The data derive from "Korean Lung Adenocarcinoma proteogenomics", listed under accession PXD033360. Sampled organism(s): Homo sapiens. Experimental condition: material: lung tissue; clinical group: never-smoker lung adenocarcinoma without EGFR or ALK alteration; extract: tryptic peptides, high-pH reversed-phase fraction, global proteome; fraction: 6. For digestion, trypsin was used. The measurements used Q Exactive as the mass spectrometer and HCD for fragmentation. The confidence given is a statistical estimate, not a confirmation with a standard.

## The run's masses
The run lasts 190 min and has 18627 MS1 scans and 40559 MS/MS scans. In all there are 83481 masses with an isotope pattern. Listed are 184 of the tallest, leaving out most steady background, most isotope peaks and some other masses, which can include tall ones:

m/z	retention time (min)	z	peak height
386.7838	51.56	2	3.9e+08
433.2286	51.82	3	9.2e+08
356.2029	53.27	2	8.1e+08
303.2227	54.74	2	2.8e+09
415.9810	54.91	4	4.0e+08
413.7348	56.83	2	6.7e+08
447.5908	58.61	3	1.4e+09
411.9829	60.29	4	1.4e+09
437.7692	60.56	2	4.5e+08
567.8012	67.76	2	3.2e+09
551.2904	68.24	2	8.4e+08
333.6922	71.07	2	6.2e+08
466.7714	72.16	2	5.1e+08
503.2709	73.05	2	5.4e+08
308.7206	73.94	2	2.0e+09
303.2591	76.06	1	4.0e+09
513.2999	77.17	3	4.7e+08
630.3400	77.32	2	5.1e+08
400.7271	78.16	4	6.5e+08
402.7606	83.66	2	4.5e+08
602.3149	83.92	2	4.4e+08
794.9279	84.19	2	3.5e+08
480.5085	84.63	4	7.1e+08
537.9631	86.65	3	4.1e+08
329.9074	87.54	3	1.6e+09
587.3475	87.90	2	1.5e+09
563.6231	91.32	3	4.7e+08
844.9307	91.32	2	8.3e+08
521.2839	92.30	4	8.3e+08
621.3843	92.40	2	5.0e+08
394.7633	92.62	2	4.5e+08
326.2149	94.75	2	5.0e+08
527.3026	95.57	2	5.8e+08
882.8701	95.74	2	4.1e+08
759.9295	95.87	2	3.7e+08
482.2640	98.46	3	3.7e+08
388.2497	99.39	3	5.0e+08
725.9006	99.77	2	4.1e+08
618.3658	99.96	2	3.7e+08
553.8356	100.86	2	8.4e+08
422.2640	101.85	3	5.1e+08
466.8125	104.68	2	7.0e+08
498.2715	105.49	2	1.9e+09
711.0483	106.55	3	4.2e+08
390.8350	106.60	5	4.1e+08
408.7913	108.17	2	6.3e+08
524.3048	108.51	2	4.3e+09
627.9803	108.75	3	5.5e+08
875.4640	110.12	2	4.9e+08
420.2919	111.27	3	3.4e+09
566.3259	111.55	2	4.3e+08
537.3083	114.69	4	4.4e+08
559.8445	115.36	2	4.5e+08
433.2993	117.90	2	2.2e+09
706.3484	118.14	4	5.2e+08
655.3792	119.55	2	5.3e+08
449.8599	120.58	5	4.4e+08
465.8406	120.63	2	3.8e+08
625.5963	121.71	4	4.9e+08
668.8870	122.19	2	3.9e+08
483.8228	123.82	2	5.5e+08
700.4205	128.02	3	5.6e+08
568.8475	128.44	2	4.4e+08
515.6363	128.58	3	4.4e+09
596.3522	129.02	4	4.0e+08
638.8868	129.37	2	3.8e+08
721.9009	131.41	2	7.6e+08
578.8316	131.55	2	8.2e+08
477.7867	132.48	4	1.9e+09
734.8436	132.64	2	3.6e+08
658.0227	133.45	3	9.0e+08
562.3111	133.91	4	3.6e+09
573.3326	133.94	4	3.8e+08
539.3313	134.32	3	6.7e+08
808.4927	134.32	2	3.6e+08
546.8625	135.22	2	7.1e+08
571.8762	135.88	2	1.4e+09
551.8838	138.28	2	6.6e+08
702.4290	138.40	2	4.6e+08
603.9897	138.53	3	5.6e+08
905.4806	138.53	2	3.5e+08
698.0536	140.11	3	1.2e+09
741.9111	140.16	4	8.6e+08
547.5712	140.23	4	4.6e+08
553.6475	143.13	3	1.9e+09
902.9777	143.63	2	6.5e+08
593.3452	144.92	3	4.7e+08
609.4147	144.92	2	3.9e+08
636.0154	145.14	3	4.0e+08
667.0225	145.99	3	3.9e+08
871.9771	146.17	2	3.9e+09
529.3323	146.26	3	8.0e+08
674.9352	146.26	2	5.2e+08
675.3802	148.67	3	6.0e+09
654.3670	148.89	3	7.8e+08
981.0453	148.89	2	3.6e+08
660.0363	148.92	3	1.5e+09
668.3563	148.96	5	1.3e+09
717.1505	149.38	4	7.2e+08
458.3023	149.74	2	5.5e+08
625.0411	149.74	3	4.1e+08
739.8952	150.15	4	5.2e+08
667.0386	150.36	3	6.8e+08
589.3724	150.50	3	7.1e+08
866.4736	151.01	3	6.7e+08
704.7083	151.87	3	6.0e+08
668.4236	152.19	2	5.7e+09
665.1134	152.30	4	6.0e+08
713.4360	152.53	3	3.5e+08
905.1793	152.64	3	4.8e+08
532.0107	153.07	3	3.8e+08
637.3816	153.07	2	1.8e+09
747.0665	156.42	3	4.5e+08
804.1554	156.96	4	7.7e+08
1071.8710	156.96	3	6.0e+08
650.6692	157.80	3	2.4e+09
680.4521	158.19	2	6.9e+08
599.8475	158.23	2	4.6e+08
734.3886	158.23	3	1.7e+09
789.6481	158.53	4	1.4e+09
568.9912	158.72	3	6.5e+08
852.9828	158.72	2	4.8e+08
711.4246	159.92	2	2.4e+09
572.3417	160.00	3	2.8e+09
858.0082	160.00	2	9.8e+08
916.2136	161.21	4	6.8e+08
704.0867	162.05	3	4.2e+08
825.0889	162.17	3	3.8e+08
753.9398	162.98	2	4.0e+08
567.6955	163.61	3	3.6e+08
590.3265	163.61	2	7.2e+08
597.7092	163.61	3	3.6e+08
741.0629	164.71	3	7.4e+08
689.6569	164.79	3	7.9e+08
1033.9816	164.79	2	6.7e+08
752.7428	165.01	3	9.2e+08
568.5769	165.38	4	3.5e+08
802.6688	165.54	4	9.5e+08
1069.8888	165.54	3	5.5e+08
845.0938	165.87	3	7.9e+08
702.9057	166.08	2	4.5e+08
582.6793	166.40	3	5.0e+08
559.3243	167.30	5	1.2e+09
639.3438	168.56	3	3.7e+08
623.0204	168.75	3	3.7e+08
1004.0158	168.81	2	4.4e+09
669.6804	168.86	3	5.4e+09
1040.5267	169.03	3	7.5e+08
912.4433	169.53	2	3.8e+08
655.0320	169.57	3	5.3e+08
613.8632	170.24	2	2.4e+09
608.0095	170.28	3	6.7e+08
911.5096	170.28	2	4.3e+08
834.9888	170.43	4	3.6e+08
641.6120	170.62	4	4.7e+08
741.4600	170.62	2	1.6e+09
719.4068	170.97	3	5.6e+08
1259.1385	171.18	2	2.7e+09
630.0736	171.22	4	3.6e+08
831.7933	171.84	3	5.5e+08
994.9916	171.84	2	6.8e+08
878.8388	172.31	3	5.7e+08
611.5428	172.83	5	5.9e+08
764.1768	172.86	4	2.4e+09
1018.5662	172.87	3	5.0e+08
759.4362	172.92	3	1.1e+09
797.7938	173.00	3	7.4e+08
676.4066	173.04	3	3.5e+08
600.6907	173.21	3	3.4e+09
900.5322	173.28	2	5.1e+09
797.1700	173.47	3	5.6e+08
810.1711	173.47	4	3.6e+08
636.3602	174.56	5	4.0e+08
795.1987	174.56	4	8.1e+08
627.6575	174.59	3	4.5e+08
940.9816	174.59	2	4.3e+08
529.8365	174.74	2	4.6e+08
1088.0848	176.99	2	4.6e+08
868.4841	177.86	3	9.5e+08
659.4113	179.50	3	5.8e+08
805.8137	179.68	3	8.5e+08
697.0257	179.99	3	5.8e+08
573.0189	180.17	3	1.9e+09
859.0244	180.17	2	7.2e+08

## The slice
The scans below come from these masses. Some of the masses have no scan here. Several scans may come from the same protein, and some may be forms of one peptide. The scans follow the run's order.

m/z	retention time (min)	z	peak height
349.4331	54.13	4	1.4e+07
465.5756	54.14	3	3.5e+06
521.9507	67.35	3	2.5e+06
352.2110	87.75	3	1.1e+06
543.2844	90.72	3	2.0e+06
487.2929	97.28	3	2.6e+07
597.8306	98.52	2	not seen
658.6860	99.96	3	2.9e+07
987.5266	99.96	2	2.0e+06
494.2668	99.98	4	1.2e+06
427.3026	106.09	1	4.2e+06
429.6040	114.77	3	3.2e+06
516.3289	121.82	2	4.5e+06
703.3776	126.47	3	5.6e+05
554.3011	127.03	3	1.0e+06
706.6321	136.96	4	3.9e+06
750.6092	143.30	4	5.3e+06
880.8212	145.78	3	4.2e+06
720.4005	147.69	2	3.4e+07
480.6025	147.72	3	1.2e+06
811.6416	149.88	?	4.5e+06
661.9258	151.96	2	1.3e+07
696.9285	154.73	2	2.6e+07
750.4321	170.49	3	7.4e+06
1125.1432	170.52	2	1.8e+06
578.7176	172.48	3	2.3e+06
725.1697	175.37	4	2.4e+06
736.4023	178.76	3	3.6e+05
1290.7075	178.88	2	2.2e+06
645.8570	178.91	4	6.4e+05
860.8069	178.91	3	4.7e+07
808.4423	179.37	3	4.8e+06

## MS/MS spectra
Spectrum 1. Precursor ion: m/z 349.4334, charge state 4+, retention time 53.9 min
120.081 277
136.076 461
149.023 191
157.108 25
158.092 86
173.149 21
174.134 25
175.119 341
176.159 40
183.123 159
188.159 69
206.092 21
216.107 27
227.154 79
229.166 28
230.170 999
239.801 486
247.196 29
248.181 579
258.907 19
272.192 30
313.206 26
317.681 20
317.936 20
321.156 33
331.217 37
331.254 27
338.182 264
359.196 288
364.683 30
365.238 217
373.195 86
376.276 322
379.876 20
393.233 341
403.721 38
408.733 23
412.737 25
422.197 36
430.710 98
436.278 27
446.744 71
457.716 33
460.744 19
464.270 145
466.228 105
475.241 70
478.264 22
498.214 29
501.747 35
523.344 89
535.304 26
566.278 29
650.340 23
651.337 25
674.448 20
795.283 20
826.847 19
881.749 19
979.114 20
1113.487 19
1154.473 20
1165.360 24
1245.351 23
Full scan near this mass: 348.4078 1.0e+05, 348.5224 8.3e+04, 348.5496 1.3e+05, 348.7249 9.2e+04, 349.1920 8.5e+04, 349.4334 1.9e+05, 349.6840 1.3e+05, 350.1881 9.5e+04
Suggested sequence: [TMT6plex]-YAADRNHYR (confident, 99%)
From: Y-box-binding protein 1 (YBX1, P67809)
Annotated peaks:
230.17: cleaved tag
136.08: Imm-Y
175.12: y1
393.23: b1
338.18: y2
365.24: a1
464.27: b2
466.23: y7++
430.71: y6++
158.09: y1-NH3
373.20: y5++
475.24: y3
403.72: b5++
422.20: y6-NH3++
501.75: y8++
321.16: y2-NH3
457.72: y7-NH3++
364.68: y5-NH3++
436.28: a2
535.30: b3
157.11: y1-H2O
650.34: b4
460.74: b6++

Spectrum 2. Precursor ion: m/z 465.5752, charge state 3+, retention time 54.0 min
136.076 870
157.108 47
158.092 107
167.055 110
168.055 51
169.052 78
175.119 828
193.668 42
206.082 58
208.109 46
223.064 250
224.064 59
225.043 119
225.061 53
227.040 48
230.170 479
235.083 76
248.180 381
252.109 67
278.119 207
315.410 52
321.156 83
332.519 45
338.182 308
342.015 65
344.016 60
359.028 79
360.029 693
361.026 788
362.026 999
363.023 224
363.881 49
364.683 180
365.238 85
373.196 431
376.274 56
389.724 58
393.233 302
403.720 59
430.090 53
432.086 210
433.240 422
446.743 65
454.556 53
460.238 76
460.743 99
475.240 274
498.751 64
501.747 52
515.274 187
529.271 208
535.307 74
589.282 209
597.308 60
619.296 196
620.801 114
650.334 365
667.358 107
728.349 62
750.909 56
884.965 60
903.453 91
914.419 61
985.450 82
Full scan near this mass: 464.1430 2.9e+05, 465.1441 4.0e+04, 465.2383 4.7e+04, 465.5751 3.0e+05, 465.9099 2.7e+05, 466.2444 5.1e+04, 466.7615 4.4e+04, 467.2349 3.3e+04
Same neutral mass as scan 1, at another charge and at about the same time. Shared peaks include that scan's b4, b5++, b6++, y1, y2, y3, y5++ and y8++.
Suggested sequence: [TMT6plex]-YAADRNHYR (confident, 99%)
From: Y-box-binding protein 1 (YBX1, P67809)
Annotated peaks:
136.08: Imm-Y
175.12: y1
230.17: cleaved tag
373.20: y5++
650.33: b4
338.18: y2
393.23: b1
475.24: y3
589.28: y4
529.27: b7++
364.68: y5-NH3++
158.09: y1-NH3
460.74: b6++
903.45: b6-NH3
365.24: a1
321.16: y2-NH3
985.45: y8-NH3
535.31: b3
252.11: int(NH)
914.42: y7-NH3
403.72: b5++
501.75: y8++
157.11: y1-H2O

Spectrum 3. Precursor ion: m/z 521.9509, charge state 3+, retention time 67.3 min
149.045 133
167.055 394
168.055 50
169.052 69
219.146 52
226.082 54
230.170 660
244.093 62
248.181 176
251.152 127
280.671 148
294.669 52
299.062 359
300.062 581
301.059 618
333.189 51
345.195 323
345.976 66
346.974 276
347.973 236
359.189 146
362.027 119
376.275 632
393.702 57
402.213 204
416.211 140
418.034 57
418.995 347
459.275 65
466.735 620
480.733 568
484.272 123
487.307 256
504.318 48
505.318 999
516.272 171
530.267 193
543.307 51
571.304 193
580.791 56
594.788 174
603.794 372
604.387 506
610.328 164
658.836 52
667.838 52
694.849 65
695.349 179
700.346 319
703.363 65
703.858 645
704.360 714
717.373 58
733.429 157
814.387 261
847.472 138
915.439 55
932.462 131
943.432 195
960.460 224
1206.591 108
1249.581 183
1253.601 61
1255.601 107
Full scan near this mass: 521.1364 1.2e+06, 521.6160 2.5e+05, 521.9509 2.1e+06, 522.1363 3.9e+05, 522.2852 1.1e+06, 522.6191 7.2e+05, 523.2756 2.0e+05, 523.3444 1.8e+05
Suggested sequence: [TMT6plex]-DRSENEVEK[TMT6plex] (confident, 99%)
From: Maestro heat-like repeat-containing protein family member 1 (MROH1, Q8NDA8)
Annotated peaks:
505.32: y2
230.17: cleaved tag
376.28: y1
480.73: b6++
604.39: y3
345.20: b1
700.35: b4-NH3
814.39: b5-NH3
487.31: y2-H2O
960.46: b6
943.43: b6-NH3
530.27: b7++
571.30: b3-NH3
594.79: b8++
516.27: precursor-NH3+++
610.33: y8++
733.43: y4
359.19: b4++
416.21: b5++
847.47: y5
932.46: a6
251.15: b2++
484.27: b2-NH3
244.09: int(EN)
717.37: b4
226.08: int(EN-H2O)
294.67: b3++

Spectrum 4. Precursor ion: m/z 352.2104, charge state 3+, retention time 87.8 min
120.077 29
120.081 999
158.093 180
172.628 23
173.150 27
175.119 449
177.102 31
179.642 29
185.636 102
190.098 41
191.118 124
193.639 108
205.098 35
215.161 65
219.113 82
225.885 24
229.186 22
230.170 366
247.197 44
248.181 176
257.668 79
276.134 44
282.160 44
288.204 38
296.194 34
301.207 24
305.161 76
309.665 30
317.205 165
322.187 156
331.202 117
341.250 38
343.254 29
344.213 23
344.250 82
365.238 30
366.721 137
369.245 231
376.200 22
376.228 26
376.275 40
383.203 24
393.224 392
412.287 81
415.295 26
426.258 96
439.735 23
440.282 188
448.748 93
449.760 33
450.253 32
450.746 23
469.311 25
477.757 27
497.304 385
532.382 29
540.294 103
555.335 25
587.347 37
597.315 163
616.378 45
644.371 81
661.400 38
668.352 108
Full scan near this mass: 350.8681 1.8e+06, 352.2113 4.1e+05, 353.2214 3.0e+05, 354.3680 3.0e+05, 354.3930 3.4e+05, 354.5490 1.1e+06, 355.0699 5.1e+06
Suggested sequence: [TMT6plex]-RAGFAFR picked at isotope +1 (confident, 99%)
From: Unconventional myosin-Id (MYO1D, O94832)
Annotated peaks:
120.08: Imm-F
175.12: y1
393.22: y3
497.30: b3-NH3
230.17: cleaved tag
440.28: b2-NH3
158.09: y1-NH3
597.32: y5
322.19: y2
366.72: b5++
191.12: int(FA-CO)
331.20: b4++
193.64: b1++
668.35: y6
540.29: y4
219.11: int(FA)
644.37: b4-NH3
257.67: b3++
305.16: y2-NH3
276.13: int(AGF)
661.40: b4
205.10: int(GF)
177.10: int(GF-CO)
376.20: y3-NH3

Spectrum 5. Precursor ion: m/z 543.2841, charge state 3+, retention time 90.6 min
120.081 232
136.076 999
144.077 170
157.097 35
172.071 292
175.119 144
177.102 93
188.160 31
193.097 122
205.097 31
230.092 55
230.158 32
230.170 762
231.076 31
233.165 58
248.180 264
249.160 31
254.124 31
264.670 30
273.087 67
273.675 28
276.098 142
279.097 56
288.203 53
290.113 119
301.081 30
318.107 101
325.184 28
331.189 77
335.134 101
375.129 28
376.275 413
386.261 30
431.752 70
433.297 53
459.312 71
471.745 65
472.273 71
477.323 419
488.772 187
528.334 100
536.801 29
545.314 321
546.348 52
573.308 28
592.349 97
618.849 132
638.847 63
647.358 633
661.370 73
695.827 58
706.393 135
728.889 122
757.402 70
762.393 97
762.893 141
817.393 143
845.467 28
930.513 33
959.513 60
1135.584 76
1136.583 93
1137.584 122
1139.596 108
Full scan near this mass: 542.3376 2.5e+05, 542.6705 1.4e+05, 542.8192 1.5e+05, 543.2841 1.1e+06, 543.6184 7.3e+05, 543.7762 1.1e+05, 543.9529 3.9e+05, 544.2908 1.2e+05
Suggested sequence: NGYGFINRNDTK[TMT6plex] (confident, 99%)
From: Y-box-binding protein 1 (YBX1, P67809) (or a close relative)
Annotated peaks:
136.08: Imm-Y
230.17: cleaved tag
647.36: y9++
477.32: y2
376.28: y1
545.31: y7++
172.07: b2
120.08: Imm-F
488.77: y6++
144.08: a2
706.39: y4
618.85: y8++
728.89: y10++
335.13: b3
318.11: b3-NH3
592.35: y3
177.10: int(GF-CO)
459.31: y2-H2O
757.40: y11++
431.75: y5++
638.85: y9-NH3++
959.51: y6-NH3
230.16: y2-H2O++
205.10: int(GF)
536.80: y7-NH3++
845.47: y5-NH3
375.13: b4-NH3

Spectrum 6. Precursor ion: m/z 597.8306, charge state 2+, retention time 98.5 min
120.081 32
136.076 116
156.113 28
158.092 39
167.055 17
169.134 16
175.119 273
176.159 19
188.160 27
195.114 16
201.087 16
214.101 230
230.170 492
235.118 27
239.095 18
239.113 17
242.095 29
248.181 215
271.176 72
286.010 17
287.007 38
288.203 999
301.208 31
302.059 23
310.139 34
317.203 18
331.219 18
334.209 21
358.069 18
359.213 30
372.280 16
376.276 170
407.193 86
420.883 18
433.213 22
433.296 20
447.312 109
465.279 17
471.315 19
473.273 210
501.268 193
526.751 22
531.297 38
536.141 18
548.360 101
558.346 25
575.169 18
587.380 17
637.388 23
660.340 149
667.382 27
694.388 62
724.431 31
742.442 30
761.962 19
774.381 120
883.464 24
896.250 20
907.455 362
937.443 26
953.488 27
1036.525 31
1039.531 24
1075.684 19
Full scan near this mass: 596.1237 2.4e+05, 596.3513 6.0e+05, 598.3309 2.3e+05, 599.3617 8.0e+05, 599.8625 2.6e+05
Suggested sequence: none found
A peptide near this m/z would explain some peaks: [TMT6plex]-ETAENYLGHTAK[TMT6plex] (3+, m/z 597.99): y1 376.28, y2 447.31, b3 531.30, y3 548.36, b4 660.34, y5 742.44, b5 774.38, b6 937.44

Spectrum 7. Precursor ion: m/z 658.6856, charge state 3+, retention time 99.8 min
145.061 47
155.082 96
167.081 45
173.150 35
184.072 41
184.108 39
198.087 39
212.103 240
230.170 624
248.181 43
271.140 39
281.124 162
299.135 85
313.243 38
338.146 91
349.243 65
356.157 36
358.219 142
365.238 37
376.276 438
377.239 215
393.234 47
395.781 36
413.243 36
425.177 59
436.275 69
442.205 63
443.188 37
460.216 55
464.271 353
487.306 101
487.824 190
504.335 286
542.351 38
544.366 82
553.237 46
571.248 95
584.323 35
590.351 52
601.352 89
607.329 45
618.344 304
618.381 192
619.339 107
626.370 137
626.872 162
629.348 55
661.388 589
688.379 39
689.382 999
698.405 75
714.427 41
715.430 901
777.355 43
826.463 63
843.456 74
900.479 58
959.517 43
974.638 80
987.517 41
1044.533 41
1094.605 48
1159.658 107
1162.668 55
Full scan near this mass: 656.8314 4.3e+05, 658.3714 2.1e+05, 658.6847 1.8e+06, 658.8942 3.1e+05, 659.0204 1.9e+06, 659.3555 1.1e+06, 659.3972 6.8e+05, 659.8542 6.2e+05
Suggested sequence: [TMT6plex]-FSPGAPGGSGSQPNQK[TMT6plex] (confident, 99%)
From: Zyxin (ZYX, Q15942)
Annotated peaks:
689.38: b5
715.43: y4
230.17: cleaved tag
661.39: a5
376.28: y1
464.27: b2
618.34: b4
504.34: y2
212.10: int(PN)
377.24: b1
618.38: y3
358.22: y4++
487.31: y2-NH3
155.08: int(PG)
601.35: y3-NH3
299.14: int(PGGS)
698.41: y4-NH3
843.46: b7
436.28: a2
349.24: a1
826.46: y5-NH3
900.48: b8
590.35: a4
145.06: int(GS)
959.52: a9
1044.53: b10
987.52: b9
184.11: int(PN-CO)
443.19: int(PGGSGS)
356.16: int(PGGSG)

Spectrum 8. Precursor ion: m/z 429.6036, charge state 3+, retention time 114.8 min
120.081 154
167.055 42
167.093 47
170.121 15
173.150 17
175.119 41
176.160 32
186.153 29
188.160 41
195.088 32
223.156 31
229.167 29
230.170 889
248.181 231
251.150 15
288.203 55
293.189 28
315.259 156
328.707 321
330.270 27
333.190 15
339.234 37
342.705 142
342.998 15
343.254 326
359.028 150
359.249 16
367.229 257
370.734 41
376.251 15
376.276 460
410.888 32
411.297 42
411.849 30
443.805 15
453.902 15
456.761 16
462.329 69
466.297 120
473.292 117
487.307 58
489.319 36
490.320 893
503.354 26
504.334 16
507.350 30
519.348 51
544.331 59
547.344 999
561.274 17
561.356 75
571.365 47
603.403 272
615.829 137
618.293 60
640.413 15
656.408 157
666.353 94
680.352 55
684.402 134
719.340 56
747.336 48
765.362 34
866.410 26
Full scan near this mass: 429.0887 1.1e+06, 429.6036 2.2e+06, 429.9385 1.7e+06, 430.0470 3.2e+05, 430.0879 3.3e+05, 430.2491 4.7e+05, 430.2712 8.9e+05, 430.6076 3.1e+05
Suggested sequence: [TMT6plex]-LFGHLNK[TMT6plex] (confident, 98%)
From: Maestro heat-like repeat-containing protein family member 1 (MROH1, Q8NDA8)
Annotated peaks:
547.34: b3
490.32: b2
230.17: cleaved tag
376.28: y1
343.25: b1
603.40: y3
656.41: a4
315.26: a1
120.08: Imm-F
342.71: b4++
684.40: b4
473.29: y2-NH3
462.33: a2
519.35: a3
167.09: int(GH-CO)
370.73: y4++
195.09: int(GH)
223.16: int(HL-CO)
359.25: y1-NH3
251.15: int(HL)

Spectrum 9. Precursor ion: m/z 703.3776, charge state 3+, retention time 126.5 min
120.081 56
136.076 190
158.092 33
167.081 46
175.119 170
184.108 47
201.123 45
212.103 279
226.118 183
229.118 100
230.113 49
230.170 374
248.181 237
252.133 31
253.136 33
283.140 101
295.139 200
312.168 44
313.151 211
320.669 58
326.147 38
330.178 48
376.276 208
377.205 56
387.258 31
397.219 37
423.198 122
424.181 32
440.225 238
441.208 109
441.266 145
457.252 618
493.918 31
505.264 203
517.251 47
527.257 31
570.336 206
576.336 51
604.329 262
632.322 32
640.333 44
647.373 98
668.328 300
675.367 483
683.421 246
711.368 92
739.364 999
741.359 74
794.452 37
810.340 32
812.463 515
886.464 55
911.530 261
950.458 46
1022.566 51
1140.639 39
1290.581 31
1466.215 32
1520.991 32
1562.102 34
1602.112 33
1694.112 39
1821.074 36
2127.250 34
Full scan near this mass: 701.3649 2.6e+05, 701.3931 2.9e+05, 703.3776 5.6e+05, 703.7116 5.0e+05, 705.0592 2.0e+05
Suggested sequence: unassigned

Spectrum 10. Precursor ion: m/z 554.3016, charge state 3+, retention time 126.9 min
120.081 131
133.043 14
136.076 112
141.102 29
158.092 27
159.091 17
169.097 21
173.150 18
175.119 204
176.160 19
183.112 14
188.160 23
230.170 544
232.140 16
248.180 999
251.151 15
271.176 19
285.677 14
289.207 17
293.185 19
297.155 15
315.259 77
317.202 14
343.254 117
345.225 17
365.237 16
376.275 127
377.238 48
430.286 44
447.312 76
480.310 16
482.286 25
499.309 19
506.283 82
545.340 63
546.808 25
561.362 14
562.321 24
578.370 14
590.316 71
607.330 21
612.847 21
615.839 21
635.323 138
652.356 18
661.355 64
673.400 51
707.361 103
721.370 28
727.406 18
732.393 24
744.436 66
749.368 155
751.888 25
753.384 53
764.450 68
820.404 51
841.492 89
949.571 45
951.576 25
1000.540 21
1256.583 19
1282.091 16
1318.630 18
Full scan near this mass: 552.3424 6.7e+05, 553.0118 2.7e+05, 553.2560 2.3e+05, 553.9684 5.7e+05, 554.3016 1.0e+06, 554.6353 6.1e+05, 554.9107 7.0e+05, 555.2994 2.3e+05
Suggested sequence: [TMT6plex]-FEENAPAQSIGIR (confident, 99%)
From: [F-actin]-monooxygenase MICAL3 (MICAL3, Q7RTP6)
Annotated peaks:
230.17: cleaved tag
175.12: y1
749.37: b4
635.32: b3
120.08: Imm-F
841.49: y8
506.28: b2
744.44: y7
545.34: y5
673.40: y6
820.40: b5
377.24: b1
721.37: a4
158.09: y1-NH3
607.33: a3
271.18: y2-NH3
727.41: y7-NH3
345.23: y3
297.16: int(PAQ)

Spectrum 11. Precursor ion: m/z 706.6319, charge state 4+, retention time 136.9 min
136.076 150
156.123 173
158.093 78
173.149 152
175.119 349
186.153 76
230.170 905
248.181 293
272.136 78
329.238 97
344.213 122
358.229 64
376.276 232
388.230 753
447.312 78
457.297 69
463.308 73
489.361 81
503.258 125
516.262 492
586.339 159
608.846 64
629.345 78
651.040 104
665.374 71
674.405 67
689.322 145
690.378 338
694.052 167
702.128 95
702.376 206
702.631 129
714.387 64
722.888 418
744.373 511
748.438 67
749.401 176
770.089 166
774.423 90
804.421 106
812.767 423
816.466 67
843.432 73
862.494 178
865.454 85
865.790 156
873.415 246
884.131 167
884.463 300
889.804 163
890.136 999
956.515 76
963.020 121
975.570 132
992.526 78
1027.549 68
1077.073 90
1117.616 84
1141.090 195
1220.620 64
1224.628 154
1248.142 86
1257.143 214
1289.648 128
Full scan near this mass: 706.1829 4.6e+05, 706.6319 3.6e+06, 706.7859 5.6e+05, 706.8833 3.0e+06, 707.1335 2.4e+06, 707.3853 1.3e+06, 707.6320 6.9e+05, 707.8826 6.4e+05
Suggested sequence: [TMT6plex]-NGDLDEVK[TMT6plex]DYVAK[TMT6plex]GEDVNR (confident, 99%)
From: Myotrophin (MTPN, P58546)
Annotated peaks:
230.17: cleaved tag
388.23: y3
744.37: b5
516.26: b3
812.77: b16+++
722.89: b9++
175.12: y1
690.38: y10++
873.42: b6
702.38: precursor-NH3++++
694.05: y14+++
770.09: y16+++
136.08: Imm-Y
689.32: y6
702.63: precursor-NH3++++ isotope
503.26: y4
344.21: b1
804.42: b10++
651.04: y13+++
702.13: precursor-H2O++++
774.42: b15+++
1117.62: y8
629.35: b4
158.09: y1-NH3
272.14: y2-NH3
665.37: b8++
608.85: y9++

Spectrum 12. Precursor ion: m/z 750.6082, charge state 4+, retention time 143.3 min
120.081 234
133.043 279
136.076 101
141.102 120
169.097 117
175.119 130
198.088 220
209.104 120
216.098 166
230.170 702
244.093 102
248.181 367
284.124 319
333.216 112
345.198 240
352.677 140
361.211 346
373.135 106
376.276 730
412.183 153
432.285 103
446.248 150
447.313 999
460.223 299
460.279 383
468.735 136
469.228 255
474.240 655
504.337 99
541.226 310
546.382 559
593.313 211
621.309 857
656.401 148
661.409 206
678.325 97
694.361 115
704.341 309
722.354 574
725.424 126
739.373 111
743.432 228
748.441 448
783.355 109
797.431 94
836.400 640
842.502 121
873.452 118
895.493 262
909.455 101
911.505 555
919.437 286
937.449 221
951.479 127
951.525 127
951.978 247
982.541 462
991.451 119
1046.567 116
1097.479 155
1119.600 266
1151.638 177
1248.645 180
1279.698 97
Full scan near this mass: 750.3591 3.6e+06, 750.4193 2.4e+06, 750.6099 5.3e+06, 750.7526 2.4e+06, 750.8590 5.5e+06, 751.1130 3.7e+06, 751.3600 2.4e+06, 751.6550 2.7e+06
Suggested sequence: [TMT6plex]-DEFTNTC[Carbamidomethyl]PADQEIEHAYSDVAK[TMT6plex] picked at isotope +1 (confident, 98%)
From: Chloride intracellular channel protein 6 (CLIC6, Q96NY7)
Annotated peaks:
447.31: y2
621.31: b3
376.28: y1
230.17: cleaved tag
474.24: b2
836.40: b5
722.35: b4
546.38: y3
911.51: y6
982.54: y7
748.44: y5
284.12: int(PAD)
541.23: int(PADQE)
704.34: b4-H2O
919.44: b6-H2O
133.04: Imm-C(cam)
1119.60: y8
951.98: y15++ isotope
345.20: b1
120.08: Imm-F
937.45: b6
198.09: int(TN-H2O)
593.31: a3
661.41: y4
1248.65: y9
216.10: int(TN)
1097.48: b7
412.18: int(PADQ)
446.25: a2
951.48: y15++
141.10: int(PA-CO)
209.10: int(HA)
169.10: int(PA)
694.36: a4
373.14: int(DQE)
244.09: int(DQ)
136.08: Imm-Y
909.46: a6

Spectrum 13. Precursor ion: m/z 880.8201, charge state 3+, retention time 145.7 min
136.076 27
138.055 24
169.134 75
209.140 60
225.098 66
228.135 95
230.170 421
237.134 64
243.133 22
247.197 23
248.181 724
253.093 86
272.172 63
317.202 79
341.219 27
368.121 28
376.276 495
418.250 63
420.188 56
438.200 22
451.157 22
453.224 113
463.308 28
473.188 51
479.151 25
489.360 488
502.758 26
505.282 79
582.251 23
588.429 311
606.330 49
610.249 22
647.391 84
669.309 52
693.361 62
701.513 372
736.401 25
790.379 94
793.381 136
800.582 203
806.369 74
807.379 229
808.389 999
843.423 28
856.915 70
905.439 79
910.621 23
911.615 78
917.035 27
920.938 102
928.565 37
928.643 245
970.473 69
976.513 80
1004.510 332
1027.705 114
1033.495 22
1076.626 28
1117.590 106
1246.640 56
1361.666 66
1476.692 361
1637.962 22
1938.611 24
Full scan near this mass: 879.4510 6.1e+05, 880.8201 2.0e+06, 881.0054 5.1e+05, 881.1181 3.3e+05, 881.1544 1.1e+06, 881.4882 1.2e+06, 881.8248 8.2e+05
Suggested sequence: [TMT6plex]-STSTSDPVIEDDHVQVLVLK[TMT6plex] (confident, 99%)
From: F-box only protein 38 (FBXO38, Q6PIJ6)
Annotated peaks:
808.39: b6
376.28: y1
489.36: y2
230.17: cleaved tag
701.51: y4
1476.69: b12
1004.51: b8
588.43: y3
928.64: y6
807.38: b13++
800.58: y5
1027.71: y7
1117.59: b9
920.94: b15++
228.14: int(VQ)
790.38: b6-H2O
253.09: int(DH)
976.51: a8
317.20: b1
905.44: b7
505.28: b3
911.62: y6-NH3
856.92: b14++
970.47: b16++
1361.67: b11
225.10: int(DH-CO)
237.13: int(HV)
418.25: b2
693.36: b5
209.14: int(HV-CO)
1246.64: b10
669.31: int(PVIEDD)
473.19: int(IEDD)
606.33: b4
368.12: int(DDH)
917.04: y14++
341.22: int(QVL)
243.13: int(IE)

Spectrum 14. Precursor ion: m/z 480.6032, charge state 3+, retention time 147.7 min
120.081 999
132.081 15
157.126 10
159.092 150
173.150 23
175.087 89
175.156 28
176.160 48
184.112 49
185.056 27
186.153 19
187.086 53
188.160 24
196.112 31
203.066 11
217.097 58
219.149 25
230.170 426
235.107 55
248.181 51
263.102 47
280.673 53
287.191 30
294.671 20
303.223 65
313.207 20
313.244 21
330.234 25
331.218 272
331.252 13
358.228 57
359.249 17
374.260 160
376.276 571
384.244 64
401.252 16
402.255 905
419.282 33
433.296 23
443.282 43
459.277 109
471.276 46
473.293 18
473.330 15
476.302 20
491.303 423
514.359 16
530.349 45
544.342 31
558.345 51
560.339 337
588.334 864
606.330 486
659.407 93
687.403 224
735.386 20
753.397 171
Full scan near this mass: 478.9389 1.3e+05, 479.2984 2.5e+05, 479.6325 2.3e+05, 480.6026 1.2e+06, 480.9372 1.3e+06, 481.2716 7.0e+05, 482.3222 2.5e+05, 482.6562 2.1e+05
Suggested sequence: [TMT6plex]-TAWVFDDK[TMT6plex] (confident, 99%)
From: Eukaryotic translation initiation factor 2 subunit 1 (EIF2S1, P05198)
Annotated peaks:
120.08: Imm-F
402.26: b2
588.33: b3
376.28: y1
606.33: y3
230.17: cleaved tag
491.30: y2
560.34: a3
331.22: b1
687.40: b4
753.40: y4
374.26: a2
159.09: Imm-W
659.41: a4
303.22: a1
384.24: b2-H2O
235.11: int(FD-CO)
263.10: int(FD)
735.39: y4-H2O
473.29: y2-H2O
359.25: y1-NH3

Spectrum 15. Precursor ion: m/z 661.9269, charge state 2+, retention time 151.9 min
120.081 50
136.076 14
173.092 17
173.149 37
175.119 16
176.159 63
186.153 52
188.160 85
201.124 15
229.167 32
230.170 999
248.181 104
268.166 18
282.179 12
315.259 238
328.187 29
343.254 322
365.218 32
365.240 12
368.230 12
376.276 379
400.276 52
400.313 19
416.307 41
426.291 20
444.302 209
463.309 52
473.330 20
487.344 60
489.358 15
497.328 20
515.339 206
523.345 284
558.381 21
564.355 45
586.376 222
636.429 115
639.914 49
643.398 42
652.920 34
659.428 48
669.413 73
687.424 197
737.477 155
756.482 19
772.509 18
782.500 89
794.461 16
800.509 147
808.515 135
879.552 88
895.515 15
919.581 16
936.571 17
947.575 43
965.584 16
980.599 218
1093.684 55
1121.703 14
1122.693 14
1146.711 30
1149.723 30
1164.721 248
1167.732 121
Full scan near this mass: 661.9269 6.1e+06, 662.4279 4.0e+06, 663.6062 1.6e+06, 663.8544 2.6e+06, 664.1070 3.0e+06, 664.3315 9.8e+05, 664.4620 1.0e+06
Suggested sequence: [TMT6plex]-LTAATLFK[TMT6plex] (confident, 99%)
From: Unconventional myosin-Id (MYO1D, O94832)
Annotated peaks:
230.17: cleaved tag
376.28: y1
343.25: b1
523.35: y2
315.26: a1
586.38: b4
980.60: y7
444.30: b2
515.34: b3
687.42: b5
737.48: y4
800.51: b6
808.52: y5
636.43: y3
782.50: b6-H2O
879.55: y6
669.41: b5-H2O
487.34: a3
120.08: Imm-F
659.43: a5
947.58: b7
416.31: a2
652.92: precursor-H2O++
558.38: a4
497.33: b3-H2O
426.29: b2-H2O
772.51: a6
173.09: int(TA)
919.58: a7

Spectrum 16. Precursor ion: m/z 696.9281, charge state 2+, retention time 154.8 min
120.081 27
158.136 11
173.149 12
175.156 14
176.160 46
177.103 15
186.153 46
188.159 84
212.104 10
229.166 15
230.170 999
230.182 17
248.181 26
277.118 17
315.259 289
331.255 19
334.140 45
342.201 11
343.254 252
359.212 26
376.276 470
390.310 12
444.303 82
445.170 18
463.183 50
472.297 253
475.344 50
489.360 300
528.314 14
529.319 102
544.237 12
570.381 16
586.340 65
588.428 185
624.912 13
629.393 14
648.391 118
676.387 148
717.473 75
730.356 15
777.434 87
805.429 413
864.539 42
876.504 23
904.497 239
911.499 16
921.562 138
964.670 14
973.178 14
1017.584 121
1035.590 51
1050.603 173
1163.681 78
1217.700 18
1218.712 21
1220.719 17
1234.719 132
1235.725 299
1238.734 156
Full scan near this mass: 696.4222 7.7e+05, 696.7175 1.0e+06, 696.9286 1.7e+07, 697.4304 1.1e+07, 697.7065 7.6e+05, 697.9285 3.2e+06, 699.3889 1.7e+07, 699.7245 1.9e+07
Suggested sequence: [TMT6plex]-IEGFEVLK[TMT6plex] (confident, 99%)
From: Protein phosphatase 1 regulatory subunit 7 (PPP1R7, Q15435)
Annotated peaks:
230.17: cleaved tag
376.28: y1
805.43: b5
489.36: y2
315.26: a1
472.30: b2
343.25: b1
904.50: b6
588.43: y3
1050.60: y7
676.39: b4
921.56: y6
1017.58: b7
648.39: a4
529.32: b3
777.43: a5
444.30: a2
717.47: y4
463.18: int(EGFE)
334.14: int(EGF)
864.54: y5
120.08: Imm-F
876.50: a6
277.12: int(FE)
342.20: int(EVL)

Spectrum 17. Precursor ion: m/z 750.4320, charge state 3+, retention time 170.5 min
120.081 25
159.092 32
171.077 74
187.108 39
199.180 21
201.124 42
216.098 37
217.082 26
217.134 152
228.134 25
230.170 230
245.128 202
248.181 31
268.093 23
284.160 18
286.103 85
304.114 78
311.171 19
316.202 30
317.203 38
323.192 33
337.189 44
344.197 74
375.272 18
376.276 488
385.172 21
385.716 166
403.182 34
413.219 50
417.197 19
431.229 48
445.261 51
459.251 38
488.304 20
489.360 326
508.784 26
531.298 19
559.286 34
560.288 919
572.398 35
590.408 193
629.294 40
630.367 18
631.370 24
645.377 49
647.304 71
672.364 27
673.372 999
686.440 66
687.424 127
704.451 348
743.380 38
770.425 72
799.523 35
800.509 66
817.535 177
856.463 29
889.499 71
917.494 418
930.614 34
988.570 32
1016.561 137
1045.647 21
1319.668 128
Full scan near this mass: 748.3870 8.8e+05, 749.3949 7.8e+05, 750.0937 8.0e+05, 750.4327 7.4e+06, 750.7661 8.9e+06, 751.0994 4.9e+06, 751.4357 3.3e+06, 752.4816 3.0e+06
Suggested sequence: [TMT6plex]-SQDIPFVSTDIINTLK[TMT6plex] (confident, 99%)
From: Cordon-bleu protein-like 1 (COBLL1, Q53SF7)
Annotated peaks:
673.37: b4
560.29: b3
376.28: y1
917.49: b6
704.45: y4
489.36: y2
230.17: cleaved tag
245.13: int(PF)
590.41: y3
817.54: y5
217.13: int(PF-CO)
1016.56: b7
1319.67: b10
687.42: y4-NH3
286.10: int(STD-H2O)
304.11: int(STD)
344.20: int(PFV)
770.43: b5
889.50: a6
647.30: int(PFVSTD)
800.51: y5-NH3
686.44: y4-H2O
445.26: b2
645.38: a4
431.23: int(PFVS)
187.11: int(VS)
317.20: b1
216.10: int(NT)
572.40: y3-H2O
799.52: y5-H2O
403.18: int(VSTD)
930.61: y6
988.57: a7
217.08: int(TD)
228.13: int(IN)
120.08: Imm-F
1045.65: y7
417.20: int(STDI)

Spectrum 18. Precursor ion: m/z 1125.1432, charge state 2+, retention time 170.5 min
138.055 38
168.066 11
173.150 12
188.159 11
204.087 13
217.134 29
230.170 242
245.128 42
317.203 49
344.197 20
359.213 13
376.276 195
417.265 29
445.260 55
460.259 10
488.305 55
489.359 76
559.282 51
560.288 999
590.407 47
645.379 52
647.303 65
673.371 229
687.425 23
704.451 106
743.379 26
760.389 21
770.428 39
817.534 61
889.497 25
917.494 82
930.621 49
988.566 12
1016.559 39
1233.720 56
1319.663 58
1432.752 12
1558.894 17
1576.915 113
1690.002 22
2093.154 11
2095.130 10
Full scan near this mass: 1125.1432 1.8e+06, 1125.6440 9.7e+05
Same neutral mass as scan 17, at another charge and at about the same time. The peaks in common include scan 17's b7, b10, y1, y2, y3, y4, y5 and y6.
Suggested sequence: [TMT6plex]-SQDIPFVSTDIINTLK[TMT6plex] (confident, 99%)
From: Cordon-bleu protein-like 1 (COBLL1, Q53SF7)
Annotated peaks:
560.29: b3
230.17: cleaved tag
673.37: b4
376.28: y1
1576.92: y12
704.45: y4
917.49: b6
489.36: y2
647.30: int(PFVSTD)
817.53: y5
1319.66: b10
1233.72: y9
445.26: b2
645.38: a4
317.20: b1
930.62: y6
590.41: y3
245.13: int(PF)
770.43: b5
1016.56: b7
417.27: a2
217.13: int(PF-CO)
889.50: a6
687.43: y4-NH3
1690.00: y13
344.20: int(PFV)
1558.89: y12-H2O
1432.75: b11
988.57: a7

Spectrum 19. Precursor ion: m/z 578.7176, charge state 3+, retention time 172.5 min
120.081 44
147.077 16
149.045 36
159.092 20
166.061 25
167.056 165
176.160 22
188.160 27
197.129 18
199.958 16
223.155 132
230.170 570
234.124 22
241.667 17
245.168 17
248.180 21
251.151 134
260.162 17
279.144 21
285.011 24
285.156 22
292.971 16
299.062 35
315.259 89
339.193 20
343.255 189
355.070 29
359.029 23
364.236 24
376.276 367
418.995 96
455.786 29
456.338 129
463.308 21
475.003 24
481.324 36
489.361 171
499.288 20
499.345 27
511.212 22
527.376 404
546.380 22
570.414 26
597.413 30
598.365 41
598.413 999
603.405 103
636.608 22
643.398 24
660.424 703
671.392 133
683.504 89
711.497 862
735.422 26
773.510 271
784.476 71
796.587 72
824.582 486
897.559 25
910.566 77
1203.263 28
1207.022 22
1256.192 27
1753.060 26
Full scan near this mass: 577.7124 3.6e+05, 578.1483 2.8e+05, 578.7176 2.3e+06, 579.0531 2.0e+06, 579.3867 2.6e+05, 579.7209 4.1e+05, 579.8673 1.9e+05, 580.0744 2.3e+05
Suggested sequence: [TMT6plex]-ILAAILHLGNLK[TMT6plex] (confident, 99%)
From: Unconventional myosin-Id (MYO1D, O94832)
Annotated peaks:
598.41: b4
711.50: b5
660.42: y4
230.17: cleaved tag
824.58: b6
527.38: b3
376.28: y1
773.51: y5
343.26: b1
489.36: y2
251.15: int(LH)
223.16: int(LH-CO)
456.34: b2
603.41: y3
683.50: a5
315.26: a1
910.57: y6
796.59: a6
481.32: b7++
455.79: y6++
570.41: a4
364.24: int(ILH)
643.40: y4-NH3
285.16: int(LGN)

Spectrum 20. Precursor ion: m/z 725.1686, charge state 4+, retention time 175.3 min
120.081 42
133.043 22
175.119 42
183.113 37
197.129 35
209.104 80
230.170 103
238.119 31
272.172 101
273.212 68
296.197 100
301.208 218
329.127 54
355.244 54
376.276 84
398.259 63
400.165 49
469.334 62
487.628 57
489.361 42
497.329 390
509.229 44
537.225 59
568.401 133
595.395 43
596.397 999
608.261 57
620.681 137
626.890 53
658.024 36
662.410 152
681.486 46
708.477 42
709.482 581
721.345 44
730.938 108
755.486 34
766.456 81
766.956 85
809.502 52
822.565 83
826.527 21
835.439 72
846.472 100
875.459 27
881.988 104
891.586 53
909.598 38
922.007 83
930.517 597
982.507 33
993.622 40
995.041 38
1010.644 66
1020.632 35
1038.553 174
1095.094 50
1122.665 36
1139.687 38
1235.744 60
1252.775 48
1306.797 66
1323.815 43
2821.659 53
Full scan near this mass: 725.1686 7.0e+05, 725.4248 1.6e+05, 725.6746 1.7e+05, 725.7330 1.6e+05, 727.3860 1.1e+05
Suggested sequence: [TMT6plex]-APVVLLSEPAC[Carbamidomethyl]AHALEALATLLRPR (confident, 99%)
From: 2-(3-amino-3-carboxypropyl)histidine synthase subunit 2 (DPH2, Q9BQC3)
Annotated peaks:
596.40: b4
930.52: y17++
709.48: b5
497.33: b3
301.21: b1
1038.55: y19++
662.41: y12++
620.68: y17+++
568.40: a4
730.94: y13++
881.99: y16++
230.17: cleaved tag
272.17: y2
846.47: y15++
296.20: int(PVV)
766.96: y14++ isotope
922.01: y17-NH3++
822.57: b6
766.46: y14++
209.10: int(AH)
273.21: a1
1010.64: y9
398.26: b2
469.33: a3
1235.74: y11-NH3
537.23: int(PAC[Carbamidomethyl]AH)
608.26: int(PAC[Carbamidomethyl]AHA)
487.63: y13+++
329.13: int(PAC[Carbamidomethyl])
891.59: b7-H2O
626.89: y11++
809.50: y7-NH3
1095.09: y20++
400.17: int(PAC[Carbamidomethyl]A)
1252.78: y11
681.49: a5
1323.82: y12
175.12: y1
993.62: y9-NH3
909.60: b7
995.04: y18++
1139.69: y10
1122.67: y10-NH3
1020.63: b8-H2O
197.13: int(PV)
755.49: y6
133.04: Imm-C(cam)
826.53: y7

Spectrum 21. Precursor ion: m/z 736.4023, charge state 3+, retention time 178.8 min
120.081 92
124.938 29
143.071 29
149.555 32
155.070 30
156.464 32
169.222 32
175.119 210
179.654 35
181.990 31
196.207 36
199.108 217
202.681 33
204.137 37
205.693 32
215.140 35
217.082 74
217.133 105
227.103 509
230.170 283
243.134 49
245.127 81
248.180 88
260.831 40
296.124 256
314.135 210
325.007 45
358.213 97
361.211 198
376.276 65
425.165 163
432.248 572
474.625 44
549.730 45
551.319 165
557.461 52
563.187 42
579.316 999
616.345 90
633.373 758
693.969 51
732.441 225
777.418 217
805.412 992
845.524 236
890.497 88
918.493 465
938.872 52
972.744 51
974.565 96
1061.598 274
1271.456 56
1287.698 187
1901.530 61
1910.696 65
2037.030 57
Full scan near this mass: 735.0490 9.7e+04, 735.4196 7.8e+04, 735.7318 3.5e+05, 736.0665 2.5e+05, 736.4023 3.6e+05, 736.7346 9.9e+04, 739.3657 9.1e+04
Suggested sequence: [TMT6plex]-MAFPELPESELVPFLTR picked at isotope +2 (confident, 99%)
From: Arf-GAP with dual PH domain-containing protein 2 (ADAP2, Q9NPF8)
Annotated peaks:
579.32: b3
805.41: b5
633.37: y5
432.25: b2
227.10: int(PE)
918.49: b6
230.17: cleaved tag
1061.60: y9
296.12: int(PES-H2O)
845.52: y7
732.44: y6
199.11: int(PE-CO)
777.42: a5
314.14: int(PES)
175.12: y1
361.21: b1
1287.70: y11
551.32: a3
217.13: int(FP-CO)
358.21: y6-NH3++
974.57: y8
120.08: Imm-F
616.35: y5-NH3
890.50: a6
245.13: int(FP)
217.08: int(ES)
243.13: int(EL)
215.14: int(LT)

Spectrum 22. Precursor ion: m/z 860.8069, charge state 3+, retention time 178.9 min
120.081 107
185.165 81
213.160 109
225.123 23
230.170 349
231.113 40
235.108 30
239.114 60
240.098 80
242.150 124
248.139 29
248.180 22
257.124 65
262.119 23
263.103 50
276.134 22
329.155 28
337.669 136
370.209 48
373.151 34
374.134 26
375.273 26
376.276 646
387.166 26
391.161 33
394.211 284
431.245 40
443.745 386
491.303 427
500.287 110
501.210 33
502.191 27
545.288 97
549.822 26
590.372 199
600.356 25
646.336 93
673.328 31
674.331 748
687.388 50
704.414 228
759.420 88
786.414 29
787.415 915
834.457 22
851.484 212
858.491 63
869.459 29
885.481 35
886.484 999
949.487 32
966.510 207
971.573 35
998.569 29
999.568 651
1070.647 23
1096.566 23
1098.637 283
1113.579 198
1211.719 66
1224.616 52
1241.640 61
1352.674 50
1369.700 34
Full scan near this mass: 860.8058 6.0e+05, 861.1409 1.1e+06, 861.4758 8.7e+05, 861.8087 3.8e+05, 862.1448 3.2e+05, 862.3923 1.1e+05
Suggested sequence: [TMT6plex]-SNNEIVLVLQQFDFNVDK[TMT6plex] (confident, 99%)
From: SPATS2-like protein (SPATS2L, Q9NUQ6)
Annotated peaks:
886.48: b6
787.42: b5
674.33: b4
999.57: b7
376.28: y1
491.30: y2
230.17: cleaved tag
1098.64: b8
704.41: y4
851.48: y5
966.51: y6
590.37: y3
1113.58: y7
242.15: int(LQ)
213.16: int(IV)
120.08: Imm-F
545.29: b3
646.34: a4
759.42: a5
185.17: int(IV-CO)
1211.72: b9
257.12: int(QQ)
858.49: a6
1241.64: y8
1224.62: y8-NH3
263.10: int(FD)
1352.67: y9-NH3
687.39: y4-NH3
370.21: int(LQQ)
431.25: b2
971.57: a7
1369.70: y9
391.16: int(QFD)
949.49: y6-NH3
235.11: int(FD-CO)
869.46: b6-NH3
248.14: int(QF-CO)
1070.65: a8
262.12: int(FN)
834.46: y5-NH3
276.13: int(QF)

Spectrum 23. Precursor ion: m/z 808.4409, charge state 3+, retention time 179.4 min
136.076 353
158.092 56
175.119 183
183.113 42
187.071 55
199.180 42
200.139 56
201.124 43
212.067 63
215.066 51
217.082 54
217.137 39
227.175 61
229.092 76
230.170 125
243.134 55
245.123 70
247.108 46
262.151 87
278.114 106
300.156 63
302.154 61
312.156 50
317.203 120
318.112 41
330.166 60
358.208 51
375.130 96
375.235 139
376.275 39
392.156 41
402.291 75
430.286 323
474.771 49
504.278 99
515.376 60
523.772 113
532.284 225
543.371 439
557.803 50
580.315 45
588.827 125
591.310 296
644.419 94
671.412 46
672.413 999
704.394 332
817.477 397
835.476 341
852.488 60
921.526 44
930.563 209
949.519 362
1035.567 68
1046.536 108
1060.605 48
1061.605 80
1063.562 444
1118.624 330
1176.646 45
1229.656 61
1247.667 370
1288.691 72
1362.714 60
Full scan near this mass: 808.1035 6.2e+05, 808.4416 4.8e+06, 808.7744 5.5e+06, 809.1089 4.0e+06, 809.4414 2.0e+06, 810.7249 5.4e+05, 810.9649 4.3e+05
Suggested sequence: [TMT6plex]-SLLEYNNIEGMILLSELSR (confident, 99%)
From: Eukaryotic translation initiation factor 2 subunit 1 (EIF2S1, P05198)
Annotated peaks:
672.41: b4
1063.56: b7
543.37: b3
817.48: y7
1247.67: y11
949.52: b6
136.08: Imm-Y
835.48: b5
704.39: y6
1118.62: y10
430.29: b2
591.31: y5
930.56: y8
175.12: y1
375.24: y3
230.17: cleaved tag
317.20: b1
1046.54: b7-NH3
278.11: int(YN)
504.28: y4
644.42: a4
262.15: y2
1061.61: y9
229.09: int(NN)
402.29: a2
245.12: y2-NH3
1035.57: a7
300.16: int(IEG)
1229.66: y11-H2O
227.18: int(LL)
302.15: int(GMI)
515.38: a3
330.17: int(LSE)
1362.71: b10
158.09: y1-NH3
187.07: int(EG)
243.13: int(LE)
217.08: int(SE)
358.21: y3-NH3
312.16: int(LSE-H2O)
1176.65: b8
921.53: a6
201.12: int(LS)
183.11: int(LS-H2O)
199.18: int(LL-CO)
318.11: int(EGM)
392.16: int(YNN)

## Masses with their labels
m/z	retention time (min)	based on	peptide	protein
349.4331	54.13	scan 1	[TMT6plex]-YAADRNHYR	YBX1
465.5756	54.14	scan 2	[TMT6plex]-YAADRNHYR	YBX1
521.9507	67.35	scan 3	[TMT6plex]-DRSENEVEK[TMT6plex]	MROH1
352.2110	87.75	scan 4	[TMT6plex]-RAGFAFR picked at isotope +1	MYO1D
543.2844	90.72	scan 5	NGYGFINRNDTK[TMT6plex]	YBX1 (or a close relative)
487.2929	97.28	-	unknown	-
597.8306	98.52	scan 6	unknown	-
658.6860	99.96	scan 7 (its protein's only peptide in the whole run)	[TMT6plex]-FSPGAPGGSGSQPNQK[TMT6plex]	ZYX (rests on one peptide)
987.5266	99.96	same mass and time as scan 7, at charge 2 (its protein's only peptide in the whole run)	[TMT6plex]-FSPGAPGGSGSQPNQK[TMT6plex]	ZYX (rests on one peptide)
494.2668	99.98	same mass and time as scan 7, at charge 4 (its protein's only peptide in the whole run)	[TMT6plex]-FSPGAPGGSGSQPNQK[TMT6plex]	ZYX (rests on one peptide)
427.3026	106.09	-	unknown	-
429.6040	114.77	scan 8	[TMT6plex]-LFGHLNK[TMT6plex]	MROH1
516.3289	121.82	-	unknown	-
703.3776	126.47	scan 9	unknown	-
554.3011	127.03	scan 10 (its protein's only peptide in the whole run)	[TMT6plex]-FEENAPAQSIGIR	MICAL3 (rests on one peptide)
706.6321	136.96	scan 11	[TMT6plex]-NGDLDEVK[TMT6plex]DYVAK[TMT6plex]GEDVNR	MTPN
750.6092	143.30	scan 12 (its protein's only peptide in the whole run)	[TMT6plex]-DEFTNTC[Carbamidomethyl]PADQEIEHAYSDVAK[TMT6plex] picked at isotope +1	CLIC6 (rests on one peptide)
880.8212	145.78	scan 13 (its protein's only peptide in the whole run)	[TMT6plex]-STSTSDPVIEDDHVQVLVLK[TMT6plex]	FBXO38 (rests on one peptide)
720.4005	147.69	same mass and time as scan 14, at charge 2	[TMT6plex]-TAWVFDDK[TMT6plex]	EIF2S1
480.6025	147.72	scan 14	[TMT6plex]-TAWVFDDK[TMT6plex]	EIF2S1
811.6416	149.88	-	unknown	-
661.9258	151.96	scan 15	[TMT6plex]-LTAATLFK[TMT6plex]	MYO1D
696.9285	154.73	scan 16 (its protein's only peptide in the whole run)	[TMT6plex]-IEGFEVLK[TMT6plex]	PPP1R7 (rests on one peptide)
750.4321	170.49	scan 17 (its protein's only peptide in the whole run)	[TMT6plex]-SQDIPFVSTDIINTLK[TMT6plex]	COBLL1 (rests on one peptide)
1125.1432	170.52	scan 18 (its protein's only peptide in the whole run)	[TMT6plex]-SQDIPFVSTDIINTLK[TMT6plex]	COBLL1 (rests on one peptide)
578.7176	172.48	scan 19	[TMT6plex]-ILAAILHLGNLK[TMT6plex]	MYO1D
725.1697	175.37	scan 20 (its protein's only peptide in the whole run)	[TMT6plex]-APVVLLSEPAC[Carbamidomethyl]AHALEALATLLRPR	DPH2 (rests on one peptide)
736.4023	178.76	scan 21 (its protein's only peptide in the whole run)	[TMT6plex]-MAFPELPESELVPFLTR picked at isotope +2	ADAP2 (rests on one peptide)
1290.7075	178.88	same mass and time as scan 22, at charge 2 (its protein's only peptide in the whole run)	[TMT6plex]-SNNEIVLVLQQFDFNVDK[TMT6plex]	SPATS2L (rests on one peptide)
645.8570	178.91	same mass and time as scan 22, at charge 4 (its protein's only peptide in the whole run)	[TMT6plex]-SNNEIVLVLQQFDFNVDK[TMT6plex]	SPATS2L (rests on one peptide)
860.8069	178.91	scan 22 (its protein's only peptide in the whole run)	[TMT6plex]-SNNEIVLVLQQFDFNVDK[TMT6plex]	SPATS2L (rests on one peptide)
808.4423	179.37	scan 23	[TMT6plex]-SLLEYNNIEGMILLSELSR	EIF2S1

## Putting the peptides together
- Scans 1, 2 and 5: 2 peptides of Y-box-binding protein 1 (YBX1, P67809). These scans cover residues 70-81 and 138-146 of its 324 residues. 1 of the peptides could also come from a close relative.
- Scans 3 and 8: 2 peptides of Maestro heat-like repeat-containing protein family member 1 (MROH1, Q8NDA8). These scans cover residues 727-735 and 1472-1478 of its 1641 residues.
- Scans 4, 15 and 19: 3 peptides of Unconventional myosin-Id (MYO1D, O94832). These scans cover residues 270-281, 562-569 and 623-629 of its 1006 residues.
- Scans 14 and 23: 2 peptides of Eukaryotic translation initiation factor 2 subunit 1 (EIF2S1, P05198). These scans cover residues 35-53 and 134-141 of its 315 residues.